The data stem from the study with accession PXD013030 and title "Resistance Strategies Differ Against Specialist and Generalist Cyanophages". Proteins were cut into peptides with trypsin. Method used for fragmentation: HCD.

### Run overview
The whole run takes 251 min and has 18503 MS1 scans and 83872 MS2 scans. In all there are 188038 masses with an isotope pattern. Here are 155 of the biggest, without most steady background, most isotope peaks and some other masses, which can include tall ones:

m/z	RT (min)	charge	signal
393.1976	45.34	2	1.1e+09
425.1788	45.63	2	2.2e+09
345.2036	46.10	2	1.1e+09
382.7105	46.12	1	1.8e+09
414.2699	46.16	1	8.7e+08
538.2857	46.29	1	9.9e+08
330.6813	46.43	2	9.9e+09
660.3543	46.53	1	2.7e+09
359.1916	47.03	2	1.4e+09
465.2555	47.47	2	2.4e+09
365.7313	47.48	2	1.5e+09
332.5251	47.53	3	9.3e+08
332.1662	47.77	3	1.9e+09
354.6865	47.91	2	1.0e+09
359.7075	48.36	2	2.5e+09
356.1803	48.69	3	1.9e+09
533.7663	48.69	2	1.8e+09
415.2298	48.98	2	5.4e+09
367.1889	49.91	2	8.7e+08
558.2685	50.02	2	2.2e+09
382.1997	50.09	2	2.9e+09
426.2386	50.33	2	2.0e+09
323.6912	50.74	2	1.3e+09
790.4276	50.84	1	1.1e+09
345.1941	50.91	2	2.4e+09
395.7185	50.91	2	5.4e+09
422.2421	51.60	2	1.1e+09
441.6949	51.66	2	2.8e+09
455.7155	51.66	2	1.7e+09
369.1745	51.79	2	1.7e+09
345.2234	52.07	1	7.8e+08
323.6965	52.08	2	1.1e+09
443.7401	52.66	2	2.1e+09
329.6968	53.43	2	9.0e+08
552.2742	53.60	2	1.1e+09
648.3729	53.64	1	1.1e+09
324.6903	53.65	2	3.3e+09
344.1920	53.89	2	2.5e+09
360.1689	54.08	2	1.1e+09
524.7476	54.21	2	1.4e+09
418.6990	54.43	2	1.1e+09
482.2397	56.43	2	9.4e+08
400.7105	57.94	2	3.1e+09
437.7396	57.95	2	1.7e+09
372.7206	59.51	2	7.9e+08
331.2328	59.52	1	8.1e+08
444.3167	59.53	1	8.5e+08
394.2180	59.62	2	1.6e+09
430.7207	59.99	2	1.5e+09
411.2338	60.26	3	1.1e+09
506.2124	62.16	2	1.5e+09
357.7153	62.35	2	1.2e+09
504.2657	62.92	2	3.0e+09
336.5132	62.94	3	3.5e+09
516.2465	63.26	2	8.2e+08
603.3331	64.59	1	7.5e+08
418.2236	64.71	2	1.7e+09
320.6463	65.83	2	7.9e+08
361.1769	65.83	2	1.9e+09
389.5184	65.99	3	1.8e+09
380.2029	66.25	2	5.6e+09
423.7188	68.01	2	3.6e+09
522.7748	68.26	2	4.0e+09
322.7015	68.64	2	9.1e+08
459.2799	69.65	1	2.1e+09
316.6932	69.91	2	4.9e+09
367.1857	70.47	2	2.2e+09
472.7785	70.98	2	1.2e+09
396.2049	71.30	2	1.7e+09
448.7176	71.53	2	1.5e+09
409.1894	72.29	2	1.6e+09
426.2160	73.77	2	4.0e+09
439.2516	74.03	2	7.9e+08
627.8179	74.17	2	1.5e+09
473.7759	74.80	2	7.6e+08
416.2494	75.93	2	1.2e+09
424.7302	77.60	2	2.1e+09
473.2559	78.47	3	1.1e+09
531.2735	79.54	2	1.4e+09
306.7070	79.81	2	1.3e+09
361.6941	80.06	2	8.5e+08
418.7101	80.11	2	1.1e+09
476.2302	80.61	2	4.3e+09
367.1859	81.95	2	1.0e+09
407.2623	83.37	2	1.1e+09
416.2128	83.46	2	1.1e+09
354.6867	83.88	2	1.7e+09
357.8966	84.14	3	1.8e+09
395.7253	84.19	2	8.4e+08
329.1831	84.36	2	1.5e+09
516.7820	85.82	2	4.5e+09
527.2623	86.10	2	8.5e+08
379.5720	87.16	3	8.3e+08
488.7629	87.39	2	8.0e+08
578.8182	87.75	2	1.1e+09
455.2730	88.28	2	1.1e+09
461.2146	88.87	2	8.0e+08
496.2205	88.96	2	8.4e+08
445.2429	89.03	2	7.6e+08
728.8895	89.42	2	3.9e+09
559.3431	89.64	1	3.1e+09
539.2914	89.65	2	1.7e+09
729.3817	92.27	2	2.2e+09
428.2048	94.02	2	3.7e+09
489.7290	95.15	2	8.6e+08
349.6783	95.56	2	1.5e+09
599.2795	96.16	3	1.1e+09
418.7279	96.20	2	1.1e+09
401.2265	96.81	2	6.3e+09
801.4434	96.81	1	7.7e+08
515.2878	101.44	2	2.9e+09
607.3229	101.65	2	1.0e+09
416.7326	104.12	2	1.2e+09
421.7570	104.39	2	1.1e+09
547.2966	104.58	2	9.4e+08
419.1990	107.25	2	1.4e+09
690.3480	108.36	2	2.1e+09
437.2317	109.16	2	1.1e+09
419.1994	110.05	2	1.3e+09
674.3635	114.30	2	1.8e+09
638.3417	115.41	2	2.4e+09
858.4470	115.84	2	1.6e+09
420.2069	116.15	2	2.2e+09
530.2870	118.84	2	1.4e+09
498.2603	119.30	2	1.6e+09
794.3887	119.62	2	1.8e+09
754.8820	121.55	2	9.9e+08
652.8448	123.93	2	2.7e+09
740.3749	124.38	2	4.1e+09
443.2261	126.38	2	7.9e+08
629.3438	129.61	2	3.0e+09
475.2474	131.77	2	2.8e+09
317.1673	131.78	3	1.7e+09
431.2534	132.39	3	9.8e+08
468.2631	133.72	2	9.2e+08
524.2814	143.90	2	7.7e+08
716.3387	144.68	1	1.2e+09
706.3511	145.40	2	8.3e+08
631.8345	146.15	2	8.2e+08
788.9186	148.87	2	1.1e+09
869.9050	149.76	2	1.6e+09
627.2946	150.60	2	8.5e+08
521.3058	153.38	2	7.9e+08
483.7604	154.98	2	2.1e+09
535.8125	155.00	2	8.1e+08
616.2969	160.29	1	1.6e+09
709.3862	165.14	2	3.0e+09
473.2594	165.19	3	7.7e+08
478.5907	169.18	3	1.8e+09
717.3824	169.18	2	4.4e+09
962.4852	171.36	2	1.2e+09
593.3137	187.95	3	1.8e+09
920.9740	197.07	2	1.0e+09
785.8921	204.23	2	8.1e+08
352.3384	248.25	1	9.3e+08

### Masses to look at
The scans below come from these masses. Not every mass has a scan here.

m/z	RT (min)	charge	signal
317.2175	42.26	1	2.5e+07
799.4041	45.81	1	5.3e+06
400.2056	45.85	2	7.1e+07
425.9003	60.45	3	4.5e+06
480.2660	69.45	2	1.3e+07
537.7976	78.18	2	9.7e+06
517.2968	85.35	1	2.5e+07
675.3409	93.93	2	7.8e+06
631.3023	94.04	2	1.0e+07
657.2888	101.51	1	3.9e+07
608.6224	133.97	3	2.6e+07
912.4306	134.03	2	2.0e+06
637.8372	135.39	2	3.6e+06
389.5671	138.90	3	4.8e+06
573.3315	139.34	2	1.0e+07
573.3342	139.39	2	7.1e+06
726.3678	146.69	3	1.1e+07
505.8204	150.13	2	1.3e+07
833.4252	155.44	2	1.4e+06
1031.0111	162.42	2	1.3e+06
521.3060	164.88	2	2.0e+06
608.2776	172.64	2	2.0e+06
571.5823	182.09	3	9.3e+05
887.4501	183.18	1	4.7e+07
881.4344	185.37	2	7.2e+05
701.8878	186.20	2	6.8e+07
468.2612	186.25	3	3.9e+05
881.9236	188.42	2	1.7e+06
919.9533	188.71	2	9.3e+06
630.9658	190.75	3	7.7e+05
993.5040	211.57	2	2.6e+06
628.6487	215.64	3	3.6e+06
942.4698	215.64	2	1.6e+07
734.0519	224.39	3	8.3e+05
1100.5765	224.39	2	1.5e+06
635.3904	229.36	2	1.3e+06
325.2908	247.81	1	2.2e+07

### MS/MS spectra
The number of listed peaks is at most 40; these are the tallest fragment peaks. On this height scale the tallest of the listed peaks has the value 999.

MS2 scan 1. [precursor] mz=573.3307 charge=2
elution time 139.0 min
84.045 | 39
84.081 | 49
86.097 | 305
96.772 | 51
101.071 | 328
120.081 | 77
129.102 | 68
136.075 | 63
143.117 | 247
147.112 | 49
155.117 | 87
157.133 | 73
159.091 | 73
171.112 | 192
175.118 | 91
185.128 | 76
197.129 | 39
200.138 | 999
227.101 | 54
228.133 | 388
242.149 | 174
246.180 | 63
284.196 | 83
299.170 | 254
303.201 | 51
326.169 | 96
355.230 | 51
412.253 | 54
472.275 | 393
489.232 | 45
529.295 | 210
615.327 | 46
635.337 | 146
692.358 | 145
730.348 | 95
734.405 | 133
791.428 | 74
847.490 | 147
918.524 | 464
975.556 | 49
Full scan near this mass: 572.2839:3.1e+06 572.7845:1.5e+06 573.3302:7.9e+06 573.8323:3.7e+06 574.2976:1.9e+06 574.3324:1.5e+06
Peak assignments: 147.11: y1 +K; 246.18: y2 +V; 472.28: y4 +PE; 635.34: y5 +Y; 734.41: y6 +V; 847.49: y7 +L; 918.52: y8 +A; 228.13: b2 +(+57.02)-AV; 299.17: b3 +A; 412.25: b4 +L; 129.10: y1-H2O; 101.07: a1; 200.14: a2; 143.12: int(VA-CO); 157.13: int(AL-CO); 171.11: int(VA); 185.13: int(AL); 227.10: int(PE); 284.20: int(VAL); 326.17: int(PEV); 489.23: int(VYPE); 84.05: imm(E-H2O); 84.08: imm(K-NH3); 86.10: imm(L/I); 136.08: imm(Y)
Peptide call: (+57.02)-AVALVYPEVK (medium, 65%); else none of these (very low, 35%)

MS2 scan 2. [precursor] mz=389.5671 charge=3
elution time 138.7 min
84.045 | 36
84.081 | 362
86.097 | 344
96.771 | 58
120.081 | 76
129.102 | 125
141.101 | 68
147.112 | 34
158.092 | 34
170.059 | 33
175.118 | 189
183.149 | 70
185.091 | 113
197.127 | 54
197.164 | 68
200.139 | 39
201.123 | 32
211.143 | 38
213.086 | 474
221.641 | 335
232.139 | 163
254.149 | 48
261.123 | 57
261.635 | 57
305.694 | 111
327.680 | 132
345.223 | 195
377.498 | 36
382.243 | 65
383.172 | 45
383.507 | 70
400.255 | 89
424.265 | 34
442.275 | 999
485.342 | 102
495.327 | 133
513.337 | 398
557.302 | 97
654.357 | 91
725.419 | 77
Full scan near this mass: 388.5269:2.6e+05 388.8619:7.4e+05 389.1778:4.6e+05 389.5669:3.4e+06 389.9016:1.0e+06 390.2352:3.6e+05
Peak assignments: 175.12: y1 +R; 232.14: y2 +G; 345.22: y3 +L; 442.28: y4 +P; 221.64: y4²⁺; 557.30: y5 +D; 654.36: y6 +P; 327.68: y6²⁺; 400.26: b4; 513.34: b5 +L; 725.42: b7 +PD; 158.09: y1-NH3; 424.27: y4-H2O; 382.24: b4-H2O; 495.33: b5-H2O; 485.34: a5; 183.15: int(LP-CO); 185.09: int(PD-CO); 201.12: int(SL); 211.14: int(LP); 213.09: int(PD); 84.08: imm(K-NH3); 86.10: imm(L/I)
Peptide call: KLASLPDPLGR (high, 99%)

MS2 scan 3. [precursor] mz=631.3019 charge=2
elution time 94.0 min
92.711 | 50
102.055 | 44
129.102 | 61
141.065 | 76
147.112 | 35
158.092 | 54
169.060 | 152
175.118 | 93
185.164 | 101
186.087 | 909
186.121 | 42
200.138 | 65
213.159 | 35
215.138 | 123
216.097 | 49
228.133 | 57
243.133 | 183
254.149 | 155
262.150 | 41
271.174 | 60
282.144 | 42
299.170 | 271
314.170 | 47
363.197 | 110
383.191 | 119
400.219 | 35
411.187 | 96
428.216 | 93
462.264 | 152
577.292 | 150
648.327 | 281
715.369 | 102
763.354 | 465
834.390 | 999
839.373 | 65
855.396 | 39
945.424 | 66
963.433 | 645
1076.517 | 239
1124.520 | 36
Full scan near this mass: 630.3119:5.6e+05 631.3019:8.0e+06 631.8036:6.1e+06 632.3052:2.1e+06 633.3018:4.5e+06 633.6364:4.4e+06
Peak assignments: 175.12: y1 +R; 262.15: y2 +S; 363.20: y3 +T; 462.26: y4 +V; 577.29: y5 +D; 648.33: y6 +A; 763.35: y7 +D; 834.39: y8 +A; 963.43: y9 +E; 1076.52: y10 +L; 186.09: b2 +AN; 299.17: b3 +L; 428.22: b4 +E; 945.42: y9-H2O; 169.06: b2-NH3; 282.14: b3-NH3; 411.19: b4-NH3; 158.09: a2; 271.17: a3; 400.22: a4; 200.14: int(NL-CO); 215.14: int(LE-CO); 228.13: int(NL); 243.13: int(LE); 314.17: int(LEA); 102.06: imm(E)
Peptide call: ANLEADADVTSR (high, 99%)

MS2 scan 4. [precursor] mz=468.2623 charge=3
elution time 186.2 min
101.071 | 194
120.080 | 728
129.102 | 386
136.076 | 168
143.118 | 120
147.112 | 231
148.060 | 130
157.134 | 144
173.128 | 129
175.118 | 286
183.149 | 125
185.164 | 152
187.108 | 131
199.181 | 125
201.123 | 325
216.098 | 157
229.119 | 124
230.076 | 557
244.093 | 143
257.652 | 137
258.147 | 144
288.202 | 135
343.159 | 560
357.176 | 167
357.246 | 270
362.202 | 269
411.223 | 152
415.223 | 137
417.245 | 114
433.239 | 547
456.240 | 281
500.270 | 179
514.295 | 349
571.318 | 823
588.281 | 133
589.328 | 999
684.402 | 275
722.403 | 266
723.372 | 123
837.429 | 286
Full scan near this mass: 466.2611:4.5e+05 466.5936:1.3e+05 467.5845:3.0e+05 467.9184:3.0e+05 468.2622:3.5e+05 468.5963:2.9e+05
Peak assignments: 175.12: y1 +R; 417.25: y3 +LE; 514.30: y4 +P; 257.65: y4²⁺; 571.32: y5 +G; 684.40: y6 +I; 216.10: b2 +SQ; 588.28: b6-H2O; 101.07: imm(Q); 120.08: imm(F)
Peptide call: SQSGVFLIGPLER (high, 99%)
Looks chimeric with: DNLLQDIGVASQK [z=3] - 147.11: y1; 230.08: b2; 343.16: b3; 362.20: y3; 433.24: y4; 589.33: y6

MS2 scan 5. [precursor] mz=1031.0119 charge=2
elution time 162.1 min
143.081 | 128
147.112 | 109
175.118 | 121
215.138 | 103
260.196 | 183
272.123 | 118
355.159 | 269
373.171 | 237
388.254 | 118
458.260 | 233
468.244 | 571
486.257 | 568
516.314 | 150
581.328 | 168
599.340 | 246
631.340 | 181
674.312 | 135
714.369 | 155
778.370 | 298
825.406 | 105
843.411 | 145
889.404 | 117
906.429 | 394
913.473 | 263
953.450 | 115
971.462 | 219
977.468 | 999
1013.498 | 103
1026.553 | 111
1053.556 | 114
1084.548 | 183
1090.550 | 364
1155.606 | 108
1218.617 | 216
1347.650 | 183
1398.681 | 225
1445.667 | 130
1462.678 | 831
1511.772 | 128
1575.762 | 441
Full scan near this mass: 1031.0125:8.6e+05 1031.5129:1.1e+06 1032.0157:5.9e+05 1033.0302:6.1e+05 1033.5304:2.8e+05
Peak assignments: 147.11: y1 +K; 260.20: y2 +L; 388.25: y3 +Q; 516.31: y4 +Q; 631.34: y5 +D; 778.37: y6 +M(+15.99); 906.43: y7 +Q; 977.47: y8 +A; 1090.55: y9 +I; 1218.62: y10 +Q; 1347.65: y11 +E; 1462.68: y12 +D; 1575.76: y13 +I; 143.08: b2 +AA; 272.12: b3 +E; 373.17: b4 +T; 486.26: b5 +L; 599.34: b6 +I; 714.37: b7 +D; 843.41: b8 +E; 971.46: b9 +Q; 1084.55: b10 +I; 889.40: y7-NH3; 913.47: y8-CH4SO; 1026.55: y9-CH4SO; 1398.68: y12-CH4SO; 1445.67: y12-NH3; 1511.77: y13-CH4SO; 355.16: b4-H2O; 468.24: b5-H2O; 581.33: b6-H2O; 825.41: b8-H2O; 953.45: b9-H2O; 458.26: a5; 215.14: int(TL)
Peptide call: AAETLIDEQIAQM(+15.99)DQQLK (high, 99%)

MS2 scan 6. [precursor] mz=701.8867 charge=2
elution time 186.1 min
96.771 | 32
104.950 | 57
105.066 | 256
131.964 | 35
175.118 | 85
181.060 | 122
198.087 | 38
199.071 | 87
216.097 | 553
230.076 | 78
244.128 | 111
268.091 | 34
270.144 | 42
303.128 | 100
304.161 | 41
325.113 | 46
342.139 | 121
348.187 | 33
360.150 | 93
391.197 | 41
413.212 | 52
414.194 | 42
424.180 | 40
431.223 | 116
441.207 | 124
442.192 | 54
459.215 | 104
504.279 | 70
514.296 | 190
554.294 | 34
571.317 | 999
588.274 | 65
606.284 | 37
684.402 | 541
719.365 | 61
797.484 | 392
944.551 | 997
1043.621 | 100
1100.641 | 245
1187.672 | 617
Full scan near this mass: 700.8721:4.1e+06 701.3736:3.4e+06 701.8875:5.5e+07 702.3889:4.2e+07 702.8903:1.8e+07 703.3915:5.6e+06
Same neutral mass as scan 4, in a different charge state and at about the same time. Shared peaks include that scan's b2, y1, y4, y5 and y6.
Peak assignments: 175.12: y1 +R; 304.16: y2 +E; 514.30: y4 +PL; 571.32: y5 +G; 684.40: y6 +I; 797.48: y7 +L; 944.55: y8 +F; 1043.62: y9 +V; 1100.64: y10 +G; 1187.67: y11 +S; 216.10: b2 +SQ; 303.13: b3 +S; 360.15: b4 +G; 459.22: b5 +V; 606.28: b6 +F; 719.37: b7 +L; 554.29: y5-NH3; 198.09: b2-H2O; 199.07: b2-NH3; 342.14: b4-H2O; 441.21: b5-H2O; 442.19: b5-NH3; 588.27: b6-H2O; 431.22: a5; 244.13: int(SGV); 391.20: int(SGVF)
Peptide call: SQSGVFLIGPLER (high, 99%)

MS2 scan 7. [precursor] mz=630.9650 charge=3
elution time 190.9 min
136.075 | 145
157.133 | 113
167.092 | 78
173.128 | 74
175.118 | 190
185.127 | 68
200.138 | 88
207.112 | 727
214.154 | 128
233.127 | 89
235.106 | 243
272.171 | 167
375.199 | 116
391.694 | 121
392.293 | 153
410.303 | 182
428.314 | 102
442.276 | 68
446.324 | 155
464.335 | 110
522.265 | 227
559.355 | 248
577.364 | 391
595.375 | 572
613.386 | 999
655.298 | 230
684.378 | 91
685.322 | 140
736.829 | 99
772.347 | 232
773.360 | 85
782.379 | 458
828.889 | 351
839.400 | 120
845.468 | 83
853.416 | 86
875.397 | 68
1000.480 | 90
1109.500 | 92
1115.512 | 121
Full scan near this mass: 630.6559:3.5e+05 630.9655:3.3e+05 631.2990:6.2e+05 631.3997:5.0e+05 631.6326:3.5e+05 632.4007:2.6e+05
Peak assignments: 175.12: y1 +R; 375.20: y3 +AE; 522.27: y4 +F; 685.32: y5 +Y; 782.38: y6 +P; 391.69: y6²⁺; 853.42: y7 +A; 1000.48: y8 +F; 1115.51: y9 +D; 655.30: y10²⁺ +H(+57.02); 736.83: y11²⁺ +Y; 772.35: y12²⁺ +A; 828.89: y13²⁺ +I; 235.11: b2 +SF; 1109.50: b9; 207.11: a2; 157.13: int(IA-CO); 185.13: int(IA); 136.08: imm(Y)
Peptide call: SFIAYH(+57.02)DFAPYFAER (medium, 75%); else none of these (very low, 25%)

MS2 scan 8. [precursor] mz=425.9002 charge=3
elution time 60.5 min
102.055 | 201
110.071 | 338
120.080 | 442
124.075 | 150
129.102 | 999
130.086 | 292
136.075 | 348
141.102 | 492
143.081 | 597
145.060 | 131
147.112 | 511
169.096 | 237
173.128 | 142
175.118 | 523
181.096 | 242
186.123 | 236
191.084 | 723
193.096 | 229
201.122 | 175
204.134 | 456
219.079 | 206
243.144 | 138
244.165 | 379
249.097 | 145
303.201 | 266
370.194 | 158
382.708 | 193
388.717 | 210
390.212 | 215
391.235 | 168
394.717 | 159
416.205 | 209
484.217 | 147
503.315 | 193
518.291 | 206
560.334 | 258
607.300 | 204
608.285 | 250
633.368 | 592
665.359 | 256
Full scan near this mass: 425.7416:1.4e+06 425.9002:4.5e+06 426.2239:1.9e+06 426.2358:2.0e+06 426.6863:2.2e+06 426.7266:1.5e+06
Peak assignments: 147.11: y1 +K; 204.13: y2 +G; 303.20: y3 +V; 503.32: y5 +SL; 560.33: y6 +G; 129.10: y1-H2O; 130.09: y1-NH3; 186.12: y2-H2O; 141.10: b2-H2O²⁺; 102.06: imm(E)
Peptide call: (+57.02)-LKSENSGSLVGK (very low, 25%); else LK(+57.02)SENSGSLVGK (very low, 10%); else none of these (medium, 65%)

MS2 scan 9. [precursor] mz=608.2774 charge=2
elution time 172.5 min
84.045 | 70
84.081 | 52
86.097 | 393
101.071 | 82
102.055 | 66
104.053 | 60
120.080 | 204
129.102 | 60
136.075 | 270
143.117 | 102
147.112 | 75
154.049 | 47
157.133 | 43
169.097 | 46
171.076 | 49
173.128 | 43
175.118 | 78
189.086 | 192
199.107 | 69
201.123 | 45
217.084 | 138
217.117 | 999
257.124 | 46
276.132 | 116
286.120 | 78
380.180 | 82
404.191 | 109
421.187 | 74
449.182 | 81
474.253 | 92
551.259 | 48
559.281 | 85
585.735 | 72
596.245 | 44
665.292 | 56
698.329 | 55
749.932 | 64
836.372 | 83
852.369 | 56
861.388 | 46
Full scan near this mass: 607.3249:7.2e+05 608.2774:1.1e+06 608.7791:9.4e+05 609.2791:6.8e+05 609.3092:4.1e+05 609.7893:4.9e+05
Peak assignments: 217.12: y2 +PT; 380.18: y3 +Y; 665.29: y6 +PGM; 276.13: b2 +FQ; 404.19: b3 +Q; 551.26: b4 +F; 836.37: b7 +PGM; 102.06: y1-H2O; 199.11: y2-H2O; 257.12: int(QQ); 286.12: int(PGM); 449.18: int(PGMY); 84.05: imm(Q-NH3); 101.07: imm(Q); 104.05: imm(M); 120.08: imm(F); 136.08: imm(Y)
Peptide call: FQQFPGMYPT (high, 99%)

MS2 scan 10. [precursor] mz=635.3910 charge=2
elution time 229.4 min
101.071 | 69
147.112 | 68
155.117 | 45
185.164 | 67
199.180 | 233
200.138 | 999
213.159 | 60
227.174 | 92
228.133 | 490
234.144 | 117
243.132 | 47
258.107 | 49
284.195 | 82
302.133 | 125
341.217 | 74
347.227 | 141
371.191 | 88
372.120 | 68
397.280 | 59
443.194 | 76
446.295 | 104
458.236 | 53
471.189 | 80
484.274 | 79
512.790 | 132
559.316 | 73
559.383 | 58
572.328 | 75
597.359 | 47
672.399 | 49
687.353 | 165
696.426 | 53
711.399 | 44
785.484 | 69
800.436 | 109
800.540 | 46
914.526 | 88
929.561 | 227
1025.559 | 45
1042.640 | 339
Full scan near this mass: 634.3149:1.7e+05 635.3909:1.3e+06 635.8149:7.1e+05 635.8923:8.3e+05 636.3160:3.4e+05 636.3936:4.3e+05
Peak assignments: 147.11: y1 +K; 234.14: y2 +S; 347.23: y3 +L; 446.30: y4 +V; 559.38: y5 +L; 929.56: y8 +EQL; 1042.64: y9 +L; 228.13: b2 +(+57.02)-GL; 341.22: b3 +L; 711.40: b6 +EQL; 200.14: a2; 185.16: int(LV-CO); 199.18: int(LL-CO); 213.16: int(LV); 227.17: int(LL); 243.13: int(LE); 258.11: int(EQ); 371.19: int(LEQ); 484.27: int(LLEQ); 101.07: imm(Q)
Peptide call: (+57.02)-GLLEQLLVLSK (medium, 70%); else none of these (very low, 30%)

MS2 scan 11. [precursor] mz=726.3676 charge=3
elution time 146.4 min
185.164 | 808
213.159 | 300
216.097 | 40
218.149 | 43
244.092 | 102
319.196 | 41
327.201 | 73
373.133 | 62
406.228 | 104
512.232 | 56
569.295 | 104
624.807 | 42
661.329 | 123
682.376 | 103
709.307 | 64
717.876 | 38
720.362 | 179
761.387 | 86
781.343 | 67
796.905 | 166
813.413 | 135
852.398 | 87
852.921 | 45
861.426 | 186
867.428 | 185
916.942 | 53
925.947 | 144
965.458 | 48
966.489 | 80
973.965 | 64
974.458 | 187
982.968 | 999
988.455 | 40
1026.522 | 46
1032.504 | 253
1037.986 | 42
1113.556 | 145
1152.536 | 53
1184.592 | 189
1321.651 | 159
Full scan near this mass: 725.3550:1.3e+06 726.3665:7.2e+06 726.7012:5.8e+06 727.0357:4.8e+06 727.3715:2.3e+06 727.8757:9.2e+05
Peak assignments: 218.15: y2 +AK; 319.20: y3 +T; 406.23: y4 +S; 569.30: y5 +Y; 682.38: y6 +L; 813.41: y7 +M; 1026.52: y9 +NV; 1113.56: y10 +S; 1184.59: y11 +A; 1321.65: y12 +H; 661.33: y12²⁺; 717.88: y13²⁺ +L; 761.39: y14²⁺ +S; 796.91: y15²⁺ +A; 861.43: y16²⁺ +E; 925.95: y17²⁺ +E; 982.97: y18²⁺ +N; 1032.50: y19²⁺ +V; 213.16: b2 +IV; 327.20: b3 +N; 852.92: y16-NH3²⁺; 916.94: y17-H2O²⁺; 973.97: y18-H2O²⁺; 974.46: y18-NH3²⁺; 185.16: a2; 720.36: p-H2O³⁺; 216.10: int(NE-CO); 244.09: int(NE); 373.13: int(NEE)
Peptide call: IVNEEASLHASNVMLYSTAK (high, 99%)

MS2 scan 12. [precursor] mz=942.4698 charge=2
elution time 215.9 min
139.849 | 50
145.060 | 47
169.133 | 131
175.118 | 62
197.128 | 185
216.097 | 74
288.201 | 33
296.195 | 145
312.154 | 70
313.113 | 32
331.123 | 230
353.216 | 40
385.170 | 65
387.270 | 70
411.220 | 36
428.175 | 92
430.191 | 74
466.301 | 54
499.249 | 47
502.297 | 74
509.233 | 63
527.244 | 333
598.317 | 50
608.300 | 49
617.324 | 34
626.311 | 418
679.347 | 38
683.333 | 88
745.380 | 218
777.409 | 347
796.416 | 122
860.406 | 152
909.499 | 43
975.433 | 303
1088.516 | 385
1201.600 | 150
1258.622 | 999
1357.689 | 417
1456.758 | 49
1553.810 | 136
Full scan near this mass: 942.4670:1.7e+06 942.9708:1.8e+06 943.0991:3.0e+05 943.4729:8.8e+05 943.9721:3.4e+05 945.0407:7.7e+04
Peak assignments: 175.12: y1 +R; 288.20: y2 +L; 387.27: y3 +V; 502.30: y4 +D; 617.32: y5 +D; 745.38: y7 +GA; 860.41: y8 +D; 975.43: y9 +D; 1088.52: y10 +L; 1201.60: y11 +L; 1258.62: y12 +G; 1357.69: y13 +V; 679.35: y13²⁺; 1456.76: y14 +V; 1553.81: y15 +P; 777.41: y15²⁺; 145.06: b2 +SG; 216.10: b3 +A; 331.12: b4 +D; 428.18: b5 +P; 527.24: b6 +V; 626.31: b7 +V; 683.33: b8 +G; 796.42: b9 +L; 909.50: b10 +L; 313.11: b4-H2O; 509.23: b6-H2O; 608.30: b7-H2O; 499.25: a6; 598.32: a7; 169.13: int(PV-CO); 197.13: int(PV); 296.20: int(PVV); 312.15: int(DPV); 353.22: int(PVVG); 411.22: int(DPVV); 466.30: int(PVVGL)
Peptide call: SGADPVVGLLDDGADDVLR (high, 99%)

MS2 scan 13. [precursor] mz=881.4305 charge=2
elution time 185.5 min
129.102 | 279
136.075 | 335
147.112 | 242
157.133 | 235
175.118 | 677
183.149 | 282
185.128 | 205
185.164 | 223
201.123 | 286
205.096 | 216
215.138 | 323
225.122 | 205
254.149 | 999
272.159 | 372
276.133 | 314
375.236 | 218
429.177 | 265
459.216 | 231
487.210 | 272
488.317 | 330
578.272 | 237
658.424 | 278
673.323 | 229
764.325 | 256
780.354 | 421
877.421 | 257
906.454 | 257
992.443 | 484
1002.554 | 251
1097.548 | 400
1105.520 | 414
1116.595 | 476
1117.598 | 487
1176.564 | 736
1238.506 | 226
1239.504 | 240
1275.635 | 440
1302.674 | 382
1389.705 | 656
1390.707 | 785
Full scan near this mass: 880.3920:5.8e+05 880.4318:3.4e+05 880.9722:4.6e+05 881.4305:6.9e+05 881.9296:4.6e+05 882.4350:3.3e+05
Peak assignments: 175.12: y1 +R; 578.27: y5; 764.33: y7 +AD; 877.42: y8 +L; 992.44: y9 +D; 1105.52: y10 +L; 1176.56: y11 +A; 1275.64: y12 +V; 487.21: b6; 459.22: a6
Peptide call: SGGN(+0.98)GLVALDLADATAC(+57.02)R (medium, 70%); else SGGNGLVALDLADATAC(+57.02)R isolated at M+1 (very low, 10%); else none of these (very low, 20%)

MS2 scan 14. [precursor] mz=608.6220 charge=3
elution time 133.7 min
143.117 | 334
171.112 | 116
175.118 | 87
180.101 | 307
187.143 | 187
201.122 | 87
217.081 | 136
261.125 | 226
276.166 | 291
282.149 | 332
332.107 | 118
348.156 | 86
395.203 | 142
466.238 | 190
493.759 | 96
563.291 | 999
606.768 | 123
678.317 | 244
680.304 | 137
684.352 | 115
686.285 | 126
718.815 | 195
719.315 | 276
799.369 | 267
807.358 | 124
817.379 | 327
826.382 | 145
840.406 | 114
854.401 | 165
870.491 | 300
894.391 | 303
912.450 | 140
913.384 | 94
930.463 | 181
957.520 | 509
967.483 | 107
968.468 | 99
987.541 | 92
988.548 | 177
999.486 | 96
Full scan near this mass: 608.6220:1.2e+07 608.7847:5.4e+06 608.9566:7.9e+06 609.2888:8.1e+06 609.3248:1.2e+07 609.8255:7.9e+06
Peak assignments: 175.12: y1 +R; 395.20: y3 +GY; 466.24: y4 +A; 563.29: y5 +P; 282.15: y5²⁺; 678.32: y6 +D; 807.36: y7 +E; 894.39: y8 +S; 817.38: b8; 930.46: b9 +L; 686.29: b7-H2O; 799.37: b8-H2O; 912.45: b9-H2O; 999.49: b10-H2O; 201.12: int(LS); 217.08: int(SE); 332.11: int(SED)
Peptide call: EAGPHPDILSEDPAGYR (high, 99%)

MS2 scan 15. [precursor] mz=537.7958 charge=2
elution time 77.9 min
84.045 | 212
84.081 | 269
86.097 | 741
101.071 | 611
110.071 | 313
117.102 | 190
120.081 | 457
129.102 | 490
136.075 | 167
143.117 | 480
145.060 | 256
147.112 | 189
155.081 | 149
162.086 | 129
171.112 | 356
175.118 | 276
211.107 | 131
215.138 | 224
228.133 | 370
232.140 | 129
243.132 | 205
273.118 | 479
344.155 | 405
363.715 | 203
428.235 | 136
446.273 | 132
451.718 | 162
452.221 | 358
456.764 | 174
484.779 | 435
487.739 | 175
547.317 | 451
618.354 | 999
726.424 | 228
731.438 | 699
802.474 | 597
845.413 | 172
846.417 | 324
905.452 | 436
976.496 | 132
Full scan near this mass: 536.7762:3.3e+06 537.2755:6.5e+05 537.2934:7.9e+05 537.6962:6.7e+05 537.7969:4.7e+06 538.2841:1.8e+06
Peak assignments: 175.12: y1 +R; 446.27: y4 +ATV; 547.32: y5 +T; 618.35: y6 +A; 731.44: y7 +L; 802.47: y8 +A; 145.06: b2 +SG; 273.12: b3 +Q; 344.16: b4 +A; 456.76: y9-H2O²⁺; 84.05: imm(Q-NH3); 86.10: imm(L/I); 101.07: imm(Q)
Peptide call: SGQALATATVR (high, 99%)

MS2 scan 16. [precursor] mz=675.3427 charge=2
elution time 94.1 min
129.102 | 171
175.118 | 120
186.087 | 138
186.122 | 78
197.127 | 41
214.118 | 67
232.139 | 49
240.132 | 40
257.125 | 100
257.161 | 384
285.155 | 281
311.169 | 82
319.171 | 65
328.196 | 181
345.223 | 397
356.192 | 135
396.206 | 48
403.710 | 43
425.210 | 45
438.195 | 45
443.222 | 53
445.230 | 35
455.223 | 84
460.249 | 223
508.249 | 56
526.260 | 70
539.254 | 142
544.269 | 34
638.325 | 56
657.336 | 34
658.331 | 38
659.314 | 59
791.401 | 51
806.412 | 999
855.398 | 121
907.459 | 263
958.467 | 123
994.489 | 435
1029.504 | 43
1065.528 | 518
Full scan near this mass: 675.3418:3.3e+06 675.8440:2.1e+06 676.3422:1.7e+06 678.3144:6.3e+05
Peak assignments: 175.12: y1 +R; 319.17: y3 +GS; 539.25: y5 +GY; 638.33: y6 +V; 806.41: y8 +PA; 403.71: y8²⁺; 907.46: y9 +T; 994.49: y10 +S; 1065.53: y11 +A; 186.09: b3 +AGG; 285.16: b4 +V; 356.19: b5 +A; 443.22: b6 +S; 544.27: b7 +T; 445.23: y9-H2O²⁺; 425.21: b6-H2O; 526.26: b7-H2O; 257.16: a4; 328.20: a5; 214.12: int(GGV)
Peptide call: AGGVASTPAVGYGSR (high, 99%)

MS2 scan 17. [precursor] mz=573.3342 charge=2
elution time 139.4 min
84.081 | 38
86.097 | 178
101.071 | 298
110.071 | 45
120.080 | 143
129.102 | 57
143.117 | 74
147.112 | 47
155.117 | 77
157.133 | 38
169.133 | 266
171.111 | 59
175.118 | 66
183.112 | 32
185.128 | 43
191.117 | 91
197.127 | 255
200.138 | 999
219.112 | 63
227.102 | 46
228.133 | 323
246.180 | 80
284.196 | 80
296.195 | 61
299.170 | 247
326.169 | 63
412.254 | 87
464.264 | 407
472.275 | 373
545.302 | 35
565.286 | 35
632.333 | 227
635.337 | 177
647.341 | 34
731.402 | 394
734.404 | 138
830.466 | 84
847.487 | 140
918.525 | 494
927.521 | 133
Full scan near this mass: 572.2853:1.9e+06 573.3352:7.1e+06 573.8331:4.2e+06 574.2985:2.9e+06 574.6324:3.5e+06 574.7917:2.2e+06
Peak assignments: 147.11: y1 +K; 246.18: y2 +V; 472.28: y4 +PE; 635.34: y5 +Y; 734.40: y6 +V; 847.49: y7 +L; 918.53: y8 +A; 228.13: b2 +(+57.02)-AV; 299.17: b3 +A; 412.25: b4 +L; 129.10: y1-H2O; 830.47: y7-NH3; 101.07: a1; 200.14: a2; 143.12: int(VA-CO); 157.13: int(AL-CO); 171.11: int(VA); 185.13: int(AL); 227.10: int(PE); 284.20: int(VAL); 326.17: int(PEV); 84.08: imm(K-NH3); 86.10: imm(L/I)
Peptide call: (+57.02)-AVALVYPEVK (medium, 70%); else none of these (very low, 30%)

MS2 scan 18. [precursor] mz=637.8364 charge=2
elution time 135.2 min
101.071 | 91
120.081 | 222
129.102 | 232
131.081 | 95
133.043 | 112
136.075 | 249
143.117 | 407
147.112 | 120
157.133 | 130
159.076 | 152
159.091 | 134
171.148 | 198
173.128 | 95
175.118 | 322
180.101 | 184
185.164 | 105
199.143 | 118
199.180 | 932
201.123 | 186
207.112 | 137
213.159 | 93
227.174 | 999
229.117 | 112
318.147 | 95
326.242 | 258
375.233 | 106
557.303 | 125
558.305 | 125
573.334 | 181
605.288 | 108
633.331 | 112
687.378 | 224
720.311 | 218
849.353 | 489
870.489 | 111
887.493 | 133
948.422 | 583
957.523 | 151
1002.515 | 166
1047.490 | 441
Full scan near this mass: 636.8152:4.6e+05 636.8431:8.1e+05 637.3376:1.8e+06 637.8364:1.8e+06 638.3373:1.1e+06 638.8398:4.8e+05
Peak assignments: 175.12: y1 +R; 375.23: y3 +SI; 605.29: y5 +DD; 720.31: y6 +D; 849.35: y7 +E; 948.42: y8 +V; 1047.49: y9 +V; 227.17: b2 +LL; 326.24: b3 +V; 199.18: a2; 171.15: int(VV-CO); 173.13: int(SI-CO); 185.16: int(LV-CO); 199.14: int(VV); 201.12: int(SI); 213.16: int(LV); 229.12: int(VE)
Peptide call: LLVVEDDDSIR isolated at M+1 (high, 99%)

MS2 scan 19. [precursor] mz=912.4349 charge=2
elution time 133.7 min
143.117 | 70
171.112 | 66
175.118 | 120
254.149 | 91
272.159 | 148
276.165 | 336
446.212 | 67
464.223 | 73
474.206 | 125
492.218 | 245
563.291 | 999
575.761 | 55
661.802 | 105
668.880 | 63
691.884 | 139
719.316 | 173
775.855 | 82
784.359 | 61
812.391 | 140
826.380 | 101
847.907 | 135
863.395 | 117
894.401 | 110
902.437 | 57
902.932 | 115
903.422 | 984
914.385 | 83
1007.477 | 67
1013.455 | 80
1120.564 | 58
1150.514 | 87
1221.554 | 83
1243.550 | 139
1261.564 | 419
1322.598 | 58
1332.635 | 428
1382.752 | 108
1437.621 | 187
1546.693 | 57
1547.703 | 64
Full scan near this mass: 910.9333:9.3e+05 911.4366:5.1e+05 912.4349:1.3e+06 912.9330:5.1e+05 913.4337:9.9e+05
Peak assignments: 175.12: y1 +R; 563.29: y5; 1007.48: y9; 1120.56: y10 +I; 1332.64: y12 +PD; 812.39: y15²⁺ +GPH; 847.91: y16²⁺ +A; 492.22: b5; 1261.56: b12; 474.21: b5-H2O; 1243.55: b12-H2O; 464.22: a5; 903.42: p-H2O²⁺
Peptide call: EAGPHPDILSEDPAGYR (fairly high, 90%)

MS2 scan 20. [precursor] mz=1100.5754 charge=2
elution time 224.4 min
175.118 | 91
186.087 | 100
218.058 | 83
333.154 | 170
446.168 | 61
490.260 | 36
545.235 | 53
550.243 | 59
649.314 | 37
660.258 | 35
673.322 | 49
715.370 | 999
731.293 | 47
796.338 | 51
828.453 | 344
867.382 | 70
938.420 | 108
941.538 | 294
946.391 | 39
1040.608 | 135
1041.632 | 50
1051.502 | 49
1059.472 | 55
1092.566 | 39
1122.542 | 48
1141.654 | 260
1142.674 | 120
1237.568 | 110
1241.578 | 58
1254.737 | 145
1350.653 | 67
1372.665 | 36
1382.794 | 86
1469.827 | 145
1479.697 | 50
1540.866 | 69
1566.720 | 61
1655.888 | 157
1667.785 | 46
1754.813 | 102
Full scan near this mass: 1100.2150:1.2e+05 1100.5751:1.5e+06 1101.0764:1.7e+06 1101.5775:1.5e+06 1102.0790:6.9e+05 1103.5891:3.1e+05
Peak assignments: 175.12: y1 +R; 490.26: y4 +SLD; 715.37: y6 +PQ; 828.45: y7 +L; 941.54: y8 +L; 1040.61: y9 +V; 1141.65: y10 +T; 1254.74: y11 +L; 1382.79: y12 +Q; 1469.83: y13 +S; 1540.87: y14 +A; 1655.89: y15 +D; 218.06: b2 +GC(+57.02); 446.17: b4 +LD; 545.24: b5 +V; 660.26: b6 +D; 731.29: b7 +A; 946.39: b9 +SQ; 1059.47: b10 +L; 1372.67: b13 +TVL; 1241.58: b12-H2O
Peptide call: GC(+57.02)LDVDASQLTVLLPQSLDR (fairly high, 90%)
Looks chimeric with: GQFISTSEIDALAAM(+15.99)VSDSNK [z=2] - 186.09: b2; 333.15: b3; 550.24: y5; 649.31: y6; 867.38: y8; 938.42: y9; 1051.50: y10; 1122.54: y11; 1237.57: y12; 1350.65: y13; 1479.70: y14; 1566.72: y15; 1754.81: y17

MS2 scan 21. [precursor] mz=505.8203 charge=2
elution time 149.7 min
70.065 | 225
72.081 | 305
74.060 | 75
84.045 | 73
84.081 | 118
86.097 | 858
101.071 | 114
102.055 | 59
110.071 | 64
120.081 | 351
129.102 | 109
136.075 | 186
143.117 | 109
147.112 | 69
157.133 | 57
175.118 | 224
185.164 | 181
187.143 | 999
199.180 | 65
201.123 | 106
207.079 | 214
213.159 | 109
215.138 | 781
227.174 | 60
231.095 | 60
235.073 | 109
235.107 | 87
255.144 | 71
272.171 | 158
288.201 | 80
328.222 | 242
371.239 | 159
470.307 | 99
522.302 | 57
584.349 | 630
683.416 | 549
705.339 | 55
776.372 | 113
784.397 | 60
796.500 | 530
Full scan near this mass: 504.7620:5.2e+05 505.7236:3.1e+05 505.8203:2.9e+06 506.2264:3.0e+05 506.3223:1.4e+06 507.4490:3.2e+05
Peak assignments: 175.12: y1 +R; 272.17: y2 +P; 371.24: y3 +V; 470.31: y4 +V; 584.35: y5 +N; 683.42: y6 +V; 796.50: y7 +L; 215.14: b2 +TL; 328.22: b3 +L; 255.14: y2-NH3; 74.06: a1; 187.14: a2; 185.16: int(LV-CO); 199.18: int(LL-CO); 213.16: int(LV); 227.17: int(LL); 70.07: imm(P); 72.08: imm(V); 86.10: imm(L/I)
Peptide call: TLLVNVVPR (high, 99%)

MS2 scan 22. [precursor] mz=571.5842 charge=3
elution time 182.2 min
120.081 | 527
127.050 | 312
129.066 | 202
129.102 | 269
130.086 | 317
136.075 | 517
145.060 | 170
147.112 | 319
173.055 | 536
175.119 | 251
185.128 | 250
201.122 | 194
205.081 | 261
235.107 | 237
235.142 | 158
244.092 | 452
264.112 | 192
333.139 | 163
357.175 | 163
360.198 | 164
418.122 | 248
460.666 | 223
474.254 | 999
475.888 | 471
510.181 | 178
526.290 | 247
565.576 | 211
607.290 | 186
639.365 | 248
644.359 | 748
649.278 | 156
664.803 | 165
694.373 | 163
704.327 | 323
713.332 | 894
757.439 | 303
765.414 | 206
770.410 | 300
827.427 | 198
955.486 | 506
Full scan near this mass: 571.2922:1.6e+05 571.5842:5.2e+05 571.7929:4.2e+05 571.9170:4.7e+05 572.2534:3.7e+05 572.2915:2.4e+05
Peak assignments: 147.11: y1 +K; 694.37: y6; 765.41: y7 +A; 607.29: y11²⁺; 664.80: y12²⁺ +D; 713.33: y13²⁺ +P; 475.89: y13³⁺; 173.06: b2 +GD; 129.10: y1-H2O; 130.09: y1-NH3; 201.12: y4-NH3²⁺; 704.33: y13-H2O²⁺; 145.06: a2; 565.58: p-H2O³⁺; 120.08: imm(F)
Peptide call: GDDPDAPELAFEASLK plus a potassium ion in place of a proton (+37.956 Da), site not determined (low, 40%); else none of these (low, 60%)

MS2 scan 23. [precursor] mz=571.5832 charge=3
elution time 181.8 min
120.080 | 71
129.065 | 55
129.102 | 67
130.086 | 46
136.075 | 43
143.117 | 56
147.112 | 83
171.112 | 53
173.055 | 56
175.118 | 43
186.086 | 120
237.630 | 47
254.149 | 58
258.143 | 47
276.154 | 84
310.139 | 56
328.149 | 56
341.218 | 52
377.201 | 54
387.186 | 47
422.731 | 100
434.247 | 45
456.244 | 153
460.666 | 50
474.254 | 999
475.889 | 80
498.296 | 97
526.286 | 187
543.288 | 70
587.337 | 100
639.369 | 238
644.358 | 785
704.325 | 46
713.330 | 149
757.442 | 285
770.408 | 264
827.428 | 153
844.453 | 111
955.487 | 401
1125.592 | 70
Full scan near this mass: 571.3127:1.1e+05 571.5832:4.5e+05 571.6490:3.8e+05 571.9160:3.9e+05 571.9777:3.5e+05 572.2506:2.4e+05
Peak assignments: 147.11: y1 +K; 713.33: y13²⁺; 173.06: b2 +GD; 129.10: y1-H2O; 130.09: y1-NH3; 704.33: y13-H2O²⁺; 120.08: imm(F)
Peptide call: GDDPDAPELAFEASLK and a potassium ion in place of a proton (+37.956 Da), position not fixed by the fragments (very low, 35%); else none of these (medium, 65%)

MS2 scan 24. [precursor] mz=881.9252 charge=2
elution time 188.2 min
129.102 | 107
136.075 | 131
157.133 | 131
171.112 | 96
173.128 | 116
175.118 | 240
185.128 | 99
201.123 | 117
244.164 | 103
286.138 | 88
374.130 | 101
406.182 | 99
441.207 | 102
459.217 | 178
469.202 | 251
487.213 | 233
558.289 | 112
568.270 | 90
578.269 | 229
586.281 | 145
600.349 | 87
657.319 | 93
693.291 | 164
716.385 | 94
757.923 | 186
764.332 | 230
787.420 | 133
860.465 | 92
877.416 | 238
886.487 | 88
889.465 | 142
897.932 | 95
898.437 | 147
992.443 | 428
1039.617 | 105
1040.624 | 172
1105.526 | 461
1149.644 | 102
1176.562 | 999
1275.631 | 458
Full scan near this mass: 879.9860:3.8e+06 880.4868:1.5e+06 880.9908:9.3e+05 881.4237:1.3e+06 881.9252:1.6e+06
Peak assignments: 175.12: y1 +R; 406.18: y3 +AC(+57.02); 578.27: y5 +AT; 693.29: y6 +D; 764.33: y7 +A; 877.42: y8 +L; 992.44: y9 +D; 1105.53: y10 +L; 1176.56: y11 +A; 1275.63: y12 +V; 374.13: b5; 487.21: b6 +L; 586.28: b7 +V; 657.32: b8 +A; 469.20: b6-H2O; 568.27: b7-H2O; 459.22: a6; 558.29: a7; 157.13: int(AL-CO); 171.11: int(GL); 185.13: int(AL); 286.14: int(N(+0.98)GL)
Peptide call: SGGN(+0.98)GLVALDLADATAC(+57.02)R isolated at M+1 (fairly high, 90%)

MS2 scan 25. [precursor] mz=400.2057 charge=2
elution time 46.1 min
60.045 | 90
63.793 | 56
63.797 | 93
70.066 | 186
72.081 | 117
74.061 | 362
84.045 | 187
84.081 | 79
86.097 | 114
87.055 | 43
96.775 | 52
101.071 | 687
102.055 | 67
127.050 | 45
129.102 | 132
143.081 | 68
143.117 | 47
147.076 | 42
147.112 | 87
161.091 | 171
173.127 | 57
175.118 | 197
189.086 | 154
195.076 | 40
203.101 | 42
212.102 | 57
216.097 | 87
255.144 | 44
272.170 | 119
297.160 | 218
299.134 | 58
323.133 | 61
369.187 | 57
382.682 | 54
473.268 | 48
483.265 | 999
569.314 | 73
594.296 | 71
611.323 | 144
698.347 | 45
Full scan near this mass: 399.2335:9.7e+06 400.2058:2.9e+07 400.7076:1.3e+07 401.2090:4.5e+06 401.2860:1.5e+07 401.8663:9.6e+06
Peak assignments: 175.12: y1 +R; 569.31: y5; 698.35: y6 +E; 74.06: a1; 203.10: a2; 60.05: imm(S); 84.05: imm(E-H2O); 86.10: imm(L/I); 102.06: imm(E)
Peptide call: TEGHLSR (fairly high, 95%)

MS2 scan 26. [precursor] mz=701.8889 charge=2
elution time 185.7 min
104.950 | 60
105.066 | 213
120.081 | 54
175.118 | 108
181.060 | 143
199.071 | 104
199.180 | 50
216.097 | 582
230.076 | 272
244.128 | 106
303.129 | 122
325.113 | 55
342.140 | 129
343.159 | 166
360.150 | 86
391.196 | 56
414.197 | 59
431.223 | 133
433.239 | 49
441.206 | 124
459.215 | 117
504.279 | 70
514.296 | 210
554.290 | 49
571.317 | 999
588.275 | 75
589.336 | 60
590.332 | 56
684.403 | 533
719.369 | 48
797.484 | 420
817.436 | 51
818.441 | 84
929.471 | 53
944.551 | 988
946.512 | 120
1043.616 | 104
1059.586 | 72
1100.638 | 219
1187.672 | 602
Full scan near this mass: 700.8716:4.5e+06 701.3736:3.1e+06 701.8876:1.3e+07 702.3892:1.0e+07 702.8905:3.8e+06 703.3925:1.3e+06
The same neutral mass as scan 4, in a different charge state and at about the same time. The peaks in common include scan 4's b2, y1, y4, y5 and y6.
Peak assignments: 175.12: y1 +R; 514.30: y4 +PLE; 571.32: y5 +G; 684.40: y6 +I; 797.48: y7 +L; 944.55: y8 +F; 1043.62: y9 +V; 1100.64: y10 +G; 1187.67: y11 +S; 216.10: b2 +SQ; 303.13: b3 +S; 360.15: b4 +G; 459.22: b5 +V; 719.37: b7 +FL; 554.29: y5-NH3; 199.07: b2-NH3; 342.14: b4-H2O; 441.21: b5-H2O; 588.28: b6-H2O; 431.22: a5; 244.13: int(SGV); 391.20: int(SGVF); 120.08: imm(F)
Peptide call: SQSGVFLIGPLER (high, 99%)

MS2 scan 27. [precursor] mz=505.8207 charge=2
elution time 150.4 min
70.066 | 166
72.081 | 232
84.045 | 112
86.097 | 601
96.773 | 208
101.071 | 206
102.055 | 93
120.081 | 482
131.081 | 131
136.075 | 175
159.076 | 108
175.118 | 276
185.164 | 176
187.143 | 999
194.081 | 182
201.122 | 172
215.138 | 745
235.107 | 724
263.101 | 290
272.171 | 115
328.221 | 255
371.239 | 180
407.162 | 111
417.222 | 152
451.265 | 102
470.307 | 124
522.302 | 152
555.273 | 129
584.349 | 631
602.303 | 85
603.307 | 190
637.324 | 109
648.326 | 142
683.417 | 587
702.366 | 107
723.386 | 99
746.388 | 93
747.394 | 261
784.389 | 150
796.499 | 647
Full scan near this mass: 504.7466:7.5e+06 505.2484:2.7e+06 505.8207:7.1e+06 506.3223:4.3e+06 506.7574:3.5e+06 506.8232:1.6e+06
The same precursor as scan 21. Shared peaks include scan 21's b3, y1, y2, y3, y4, y5, y6 and y7.
Peak assignments: 175.12: y1 +R; 272.17: y2 +P; 371.24: y3 +V; 470.31: y4 +V; 584.35: y5 +N; 683.42: y6 +V; 796.50: y7 +L; 215.14: b2 +TL; 328.22: b3 +L; 187.14: a2; 70.07: imm(P); 72.08: imm(V); 86.10: imm(L/I)
Peptide call: TLLVNVVPR (high, 99%)

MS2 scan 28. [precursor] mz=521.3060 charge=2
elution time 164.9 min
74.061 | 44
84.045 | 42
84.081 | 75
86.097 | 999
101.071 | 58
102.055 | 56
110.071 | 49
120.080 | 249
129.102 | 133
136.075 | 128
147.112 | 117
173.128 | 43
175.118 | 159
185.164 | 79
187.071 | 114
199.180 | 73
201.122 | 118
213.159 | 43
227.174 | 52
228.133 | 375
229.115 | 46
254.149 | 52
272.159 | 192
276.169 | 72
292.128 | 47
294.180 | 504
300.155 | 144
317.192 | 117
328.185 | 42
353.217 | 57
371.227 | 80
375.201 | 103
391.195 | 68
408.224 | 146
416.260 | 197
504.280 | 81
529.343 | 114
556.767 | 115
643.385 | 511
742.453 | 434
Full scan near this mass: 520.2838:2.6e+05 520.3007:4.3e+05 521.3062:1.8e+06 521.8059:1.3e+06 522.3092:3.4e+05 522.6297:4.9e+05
Peak assignments: 175.12: y1 +R; 317.19: y3 +AA; 416.26: y4 +V; 529.34: y5 +L; 643.39: y6 +N; 742.45: y7 +V; 187.07: b2 +AD; 300.16: b3 +L; 272.16: a3; 185.16: int(LV-CO); 201.12: int(DL-CO); 213.16: int(LV); 228.13: int(NL); 229.12: int(DL); 328.19: int(DLV); 86.10: imm(L/I)
Peptide call: ADLVNLVAAR (high, 99%)

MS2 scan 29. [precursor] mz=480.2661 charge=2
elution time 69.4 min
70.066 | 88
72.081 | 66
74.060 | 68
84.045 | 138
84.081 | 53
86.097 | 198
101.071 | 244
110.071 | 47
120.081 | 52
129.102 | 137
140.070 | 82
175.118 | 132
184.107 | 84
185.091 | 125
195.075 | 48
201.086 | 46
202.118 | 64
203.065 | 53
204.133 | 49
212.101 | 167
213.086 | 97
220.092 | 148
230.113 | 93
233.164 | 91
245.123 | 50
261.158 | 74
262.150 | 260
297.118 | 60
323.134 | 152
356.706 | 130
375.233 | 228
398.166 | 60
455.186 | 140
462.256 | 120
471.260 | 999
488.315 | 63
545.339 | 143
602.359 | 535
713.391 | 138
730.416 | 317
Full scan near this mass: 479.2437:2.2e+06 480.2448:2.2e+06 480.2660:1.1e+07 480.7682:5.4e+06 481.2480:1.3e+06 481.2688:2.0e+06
Peak assignments: 175.12: y1 +R; 262.15: y2 +S; 375.23: y3 +I; 488.32: y4 +L; 545.34: y5 +G; 602.36: y6 +G; 730.42: y7 +Q; 230.11: b2 +QT; 245.12: y2-NH3; 713.39: y7-NH3; 356.71: y7-H2O²⁺; 212.10: b2-H2O; 213.09: b2-NH3; 398.17: b4-NH3; 455.19: b5-NH3; 101.07: a1; 202.12: a2; 471.26: p-H2O²⁺; 74.06: imm(T); 84.05: imm(Q-NH3); 86.10: imm(L/I)
Peptide call: QTQGGLISR (high, 99%)

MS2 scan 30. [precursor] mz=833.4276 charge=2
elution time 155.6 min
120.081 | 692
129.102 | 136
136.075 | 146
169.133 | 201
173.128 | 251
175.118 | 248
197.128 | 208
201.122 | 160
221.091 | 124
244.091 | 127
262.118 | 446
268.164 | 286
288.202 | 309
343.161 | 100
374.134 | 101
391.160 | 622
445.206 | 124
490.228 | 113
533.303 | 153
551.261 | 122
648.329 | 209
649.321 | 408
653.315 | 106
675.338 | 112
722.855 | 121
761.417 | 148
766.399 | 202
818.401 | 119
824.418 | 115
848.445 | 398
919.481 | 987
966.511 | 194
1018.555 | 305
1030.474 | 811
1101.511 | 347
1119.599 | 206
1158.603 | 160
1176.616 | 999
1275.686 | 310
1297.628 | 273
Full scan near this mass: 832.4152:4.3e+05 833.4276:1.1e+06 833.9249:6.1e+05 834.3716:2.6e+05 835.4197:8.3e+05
Peak assignments: 175.12: y1 +R; 288.20: y2 +I; 533.30: y5 +TSG; 648.33: y6 +D; 761.42: y7 +I; 848.45: y8 +S; 919.48: y9 +A; 1018.56: y10 +V; 1119.60: y11 +T; 1176.62: y12 +G; 1275.69: y13 +V; 262.12: b2 +FN; 391.16: b3 +E; 490.23: b4 +V; 818.40: b8; 1158.60: y12-H2O; 374.13: b3-NH3; 824.42: p-H2O²⁺; 173.13: int(TV-CO); 201.12: int(TV); 244.09: int(NE); 343.16: int(NEV); 120.08: imm(F)
Peptide call: FNEVGTVASIDTSGIR (high, 99%)

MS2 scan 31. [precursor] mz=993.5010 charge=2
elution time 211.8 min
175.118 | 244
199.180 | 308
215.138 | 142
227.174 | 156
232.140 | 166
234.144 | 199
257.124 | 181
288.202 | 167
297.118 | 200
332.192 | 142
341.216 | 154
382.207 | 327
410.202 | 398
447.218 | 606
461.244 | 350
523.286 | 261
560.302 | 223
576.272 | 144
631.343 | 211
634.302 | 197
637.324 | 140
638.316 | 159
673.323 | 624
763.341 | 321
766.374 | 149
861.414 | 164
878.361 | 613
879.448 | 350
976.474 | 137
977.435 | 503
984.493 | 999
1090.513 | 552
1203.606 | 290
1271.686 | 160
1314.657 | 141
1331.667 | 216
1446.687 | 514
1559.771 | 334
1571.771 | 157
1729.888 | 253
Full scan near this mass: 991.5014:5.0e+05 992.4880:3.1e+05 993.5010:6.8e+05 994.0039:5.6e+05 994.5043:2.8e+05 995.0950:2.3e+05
Peak assignments: 234.14: y2 +SK; 634.30: y6; 763.34: y7 +E; 878.36: y8 +D; 977.44: y9 +V; 1090.51: y10 +L; 1203.61: y11 +L; 1331.67: y12 +Q; 1446.69: y13 +D; 1559.77: y14 +L; 1729.89: y16 +GL; 257.12: b2 +QQ; 297.12: b3-NH3; 410.20: b4-NH3; 523.29: b5-NH3; 637.32: b6-H2O; 638.32: b6-NH3; 766.37: b7-NH3; 879.45: b8-NH3; 984.49: p-H2O²⁺; 199.18: int(LL-CO); 227.17: int(LL)
Peptide call: QQGLLDQLLVDEGDEVSK (high, 99%)

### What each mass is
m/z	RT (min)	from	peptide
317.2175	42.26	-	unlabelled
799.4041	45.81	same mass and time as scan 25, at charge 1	TEGHLSR
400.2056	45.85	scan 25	TEGHLSR
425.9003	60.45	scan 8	(+57.02)-LKSENSGSLVGK (only a guess)
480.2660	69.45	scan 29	QTQGGLISR
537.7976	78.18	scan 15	SGQALATATVR
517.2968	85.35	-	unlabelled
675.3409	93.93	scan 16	AGGVASTPAVGYGSR
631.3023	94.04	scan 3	ANLEADADVTSR
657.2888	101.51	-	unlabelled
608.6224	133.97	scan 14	EAGPHPDILSEDPAGYR
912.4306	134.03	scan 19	EAGPHPDILSEDPAGYR
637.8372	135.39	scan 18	LLVVEDDDSIR isolated at M+1
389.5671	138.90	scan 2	KLASLPDPLGR
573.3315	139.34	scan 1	(+57.02)-AVALVYPEVK (uncertain)
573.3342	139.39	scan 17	(+57.02)-AVALVYPEVK (uncertain)
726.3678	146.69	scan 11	IVNEEASLHASNVMLYSTAK
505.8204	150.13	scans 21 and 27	TLLVNVVPR
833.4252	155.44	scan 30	FNEVGTVASIDTSGIR
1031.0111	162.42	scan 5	AAETLIDEQIAQM(+15.99)DQQLK
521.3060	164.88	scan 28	ADLVNLVAAR
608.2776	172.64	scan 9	FQQFPGMYPT
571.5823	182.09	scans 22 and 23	GDDPDAPELAFEASLK + a potassium ion in place of a proton (+37.956 Da) (site open) (only a guess)
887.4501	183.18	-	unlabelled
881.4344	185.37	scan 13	SGGN(+0.98)GLVALDLADATAC(+57.02)R (uncertain)
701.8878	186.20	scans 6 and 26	SQSGVFLIGPLER
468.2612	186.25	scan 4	SQSGVFLIGPLER
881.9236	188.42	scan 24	SGGN(+0.98)GLVALDLADATAC(+57.02)R isolated at M+1
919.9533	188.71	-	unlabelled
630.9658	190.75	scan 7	SFIAYH(+57.02)DFAPYFAER (uncertain)
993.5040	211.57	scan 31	QQGLLDQLLVDEGDEVSK
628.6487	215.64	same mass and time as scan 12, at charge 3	SGADPVVGLLDDGADDVLR
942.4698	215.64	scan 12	SGADPVVGLLDDGADDVLR
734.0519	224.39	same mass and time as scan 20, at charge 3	GC(+57.02)LDVDASQLTVLLPQSLDR
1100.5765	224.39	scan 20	GC(+57.02)LDVDASQLTVLLPQSLDR
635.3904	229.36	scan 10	(+57.02)-GLLEQLLVLSK (uncertain)
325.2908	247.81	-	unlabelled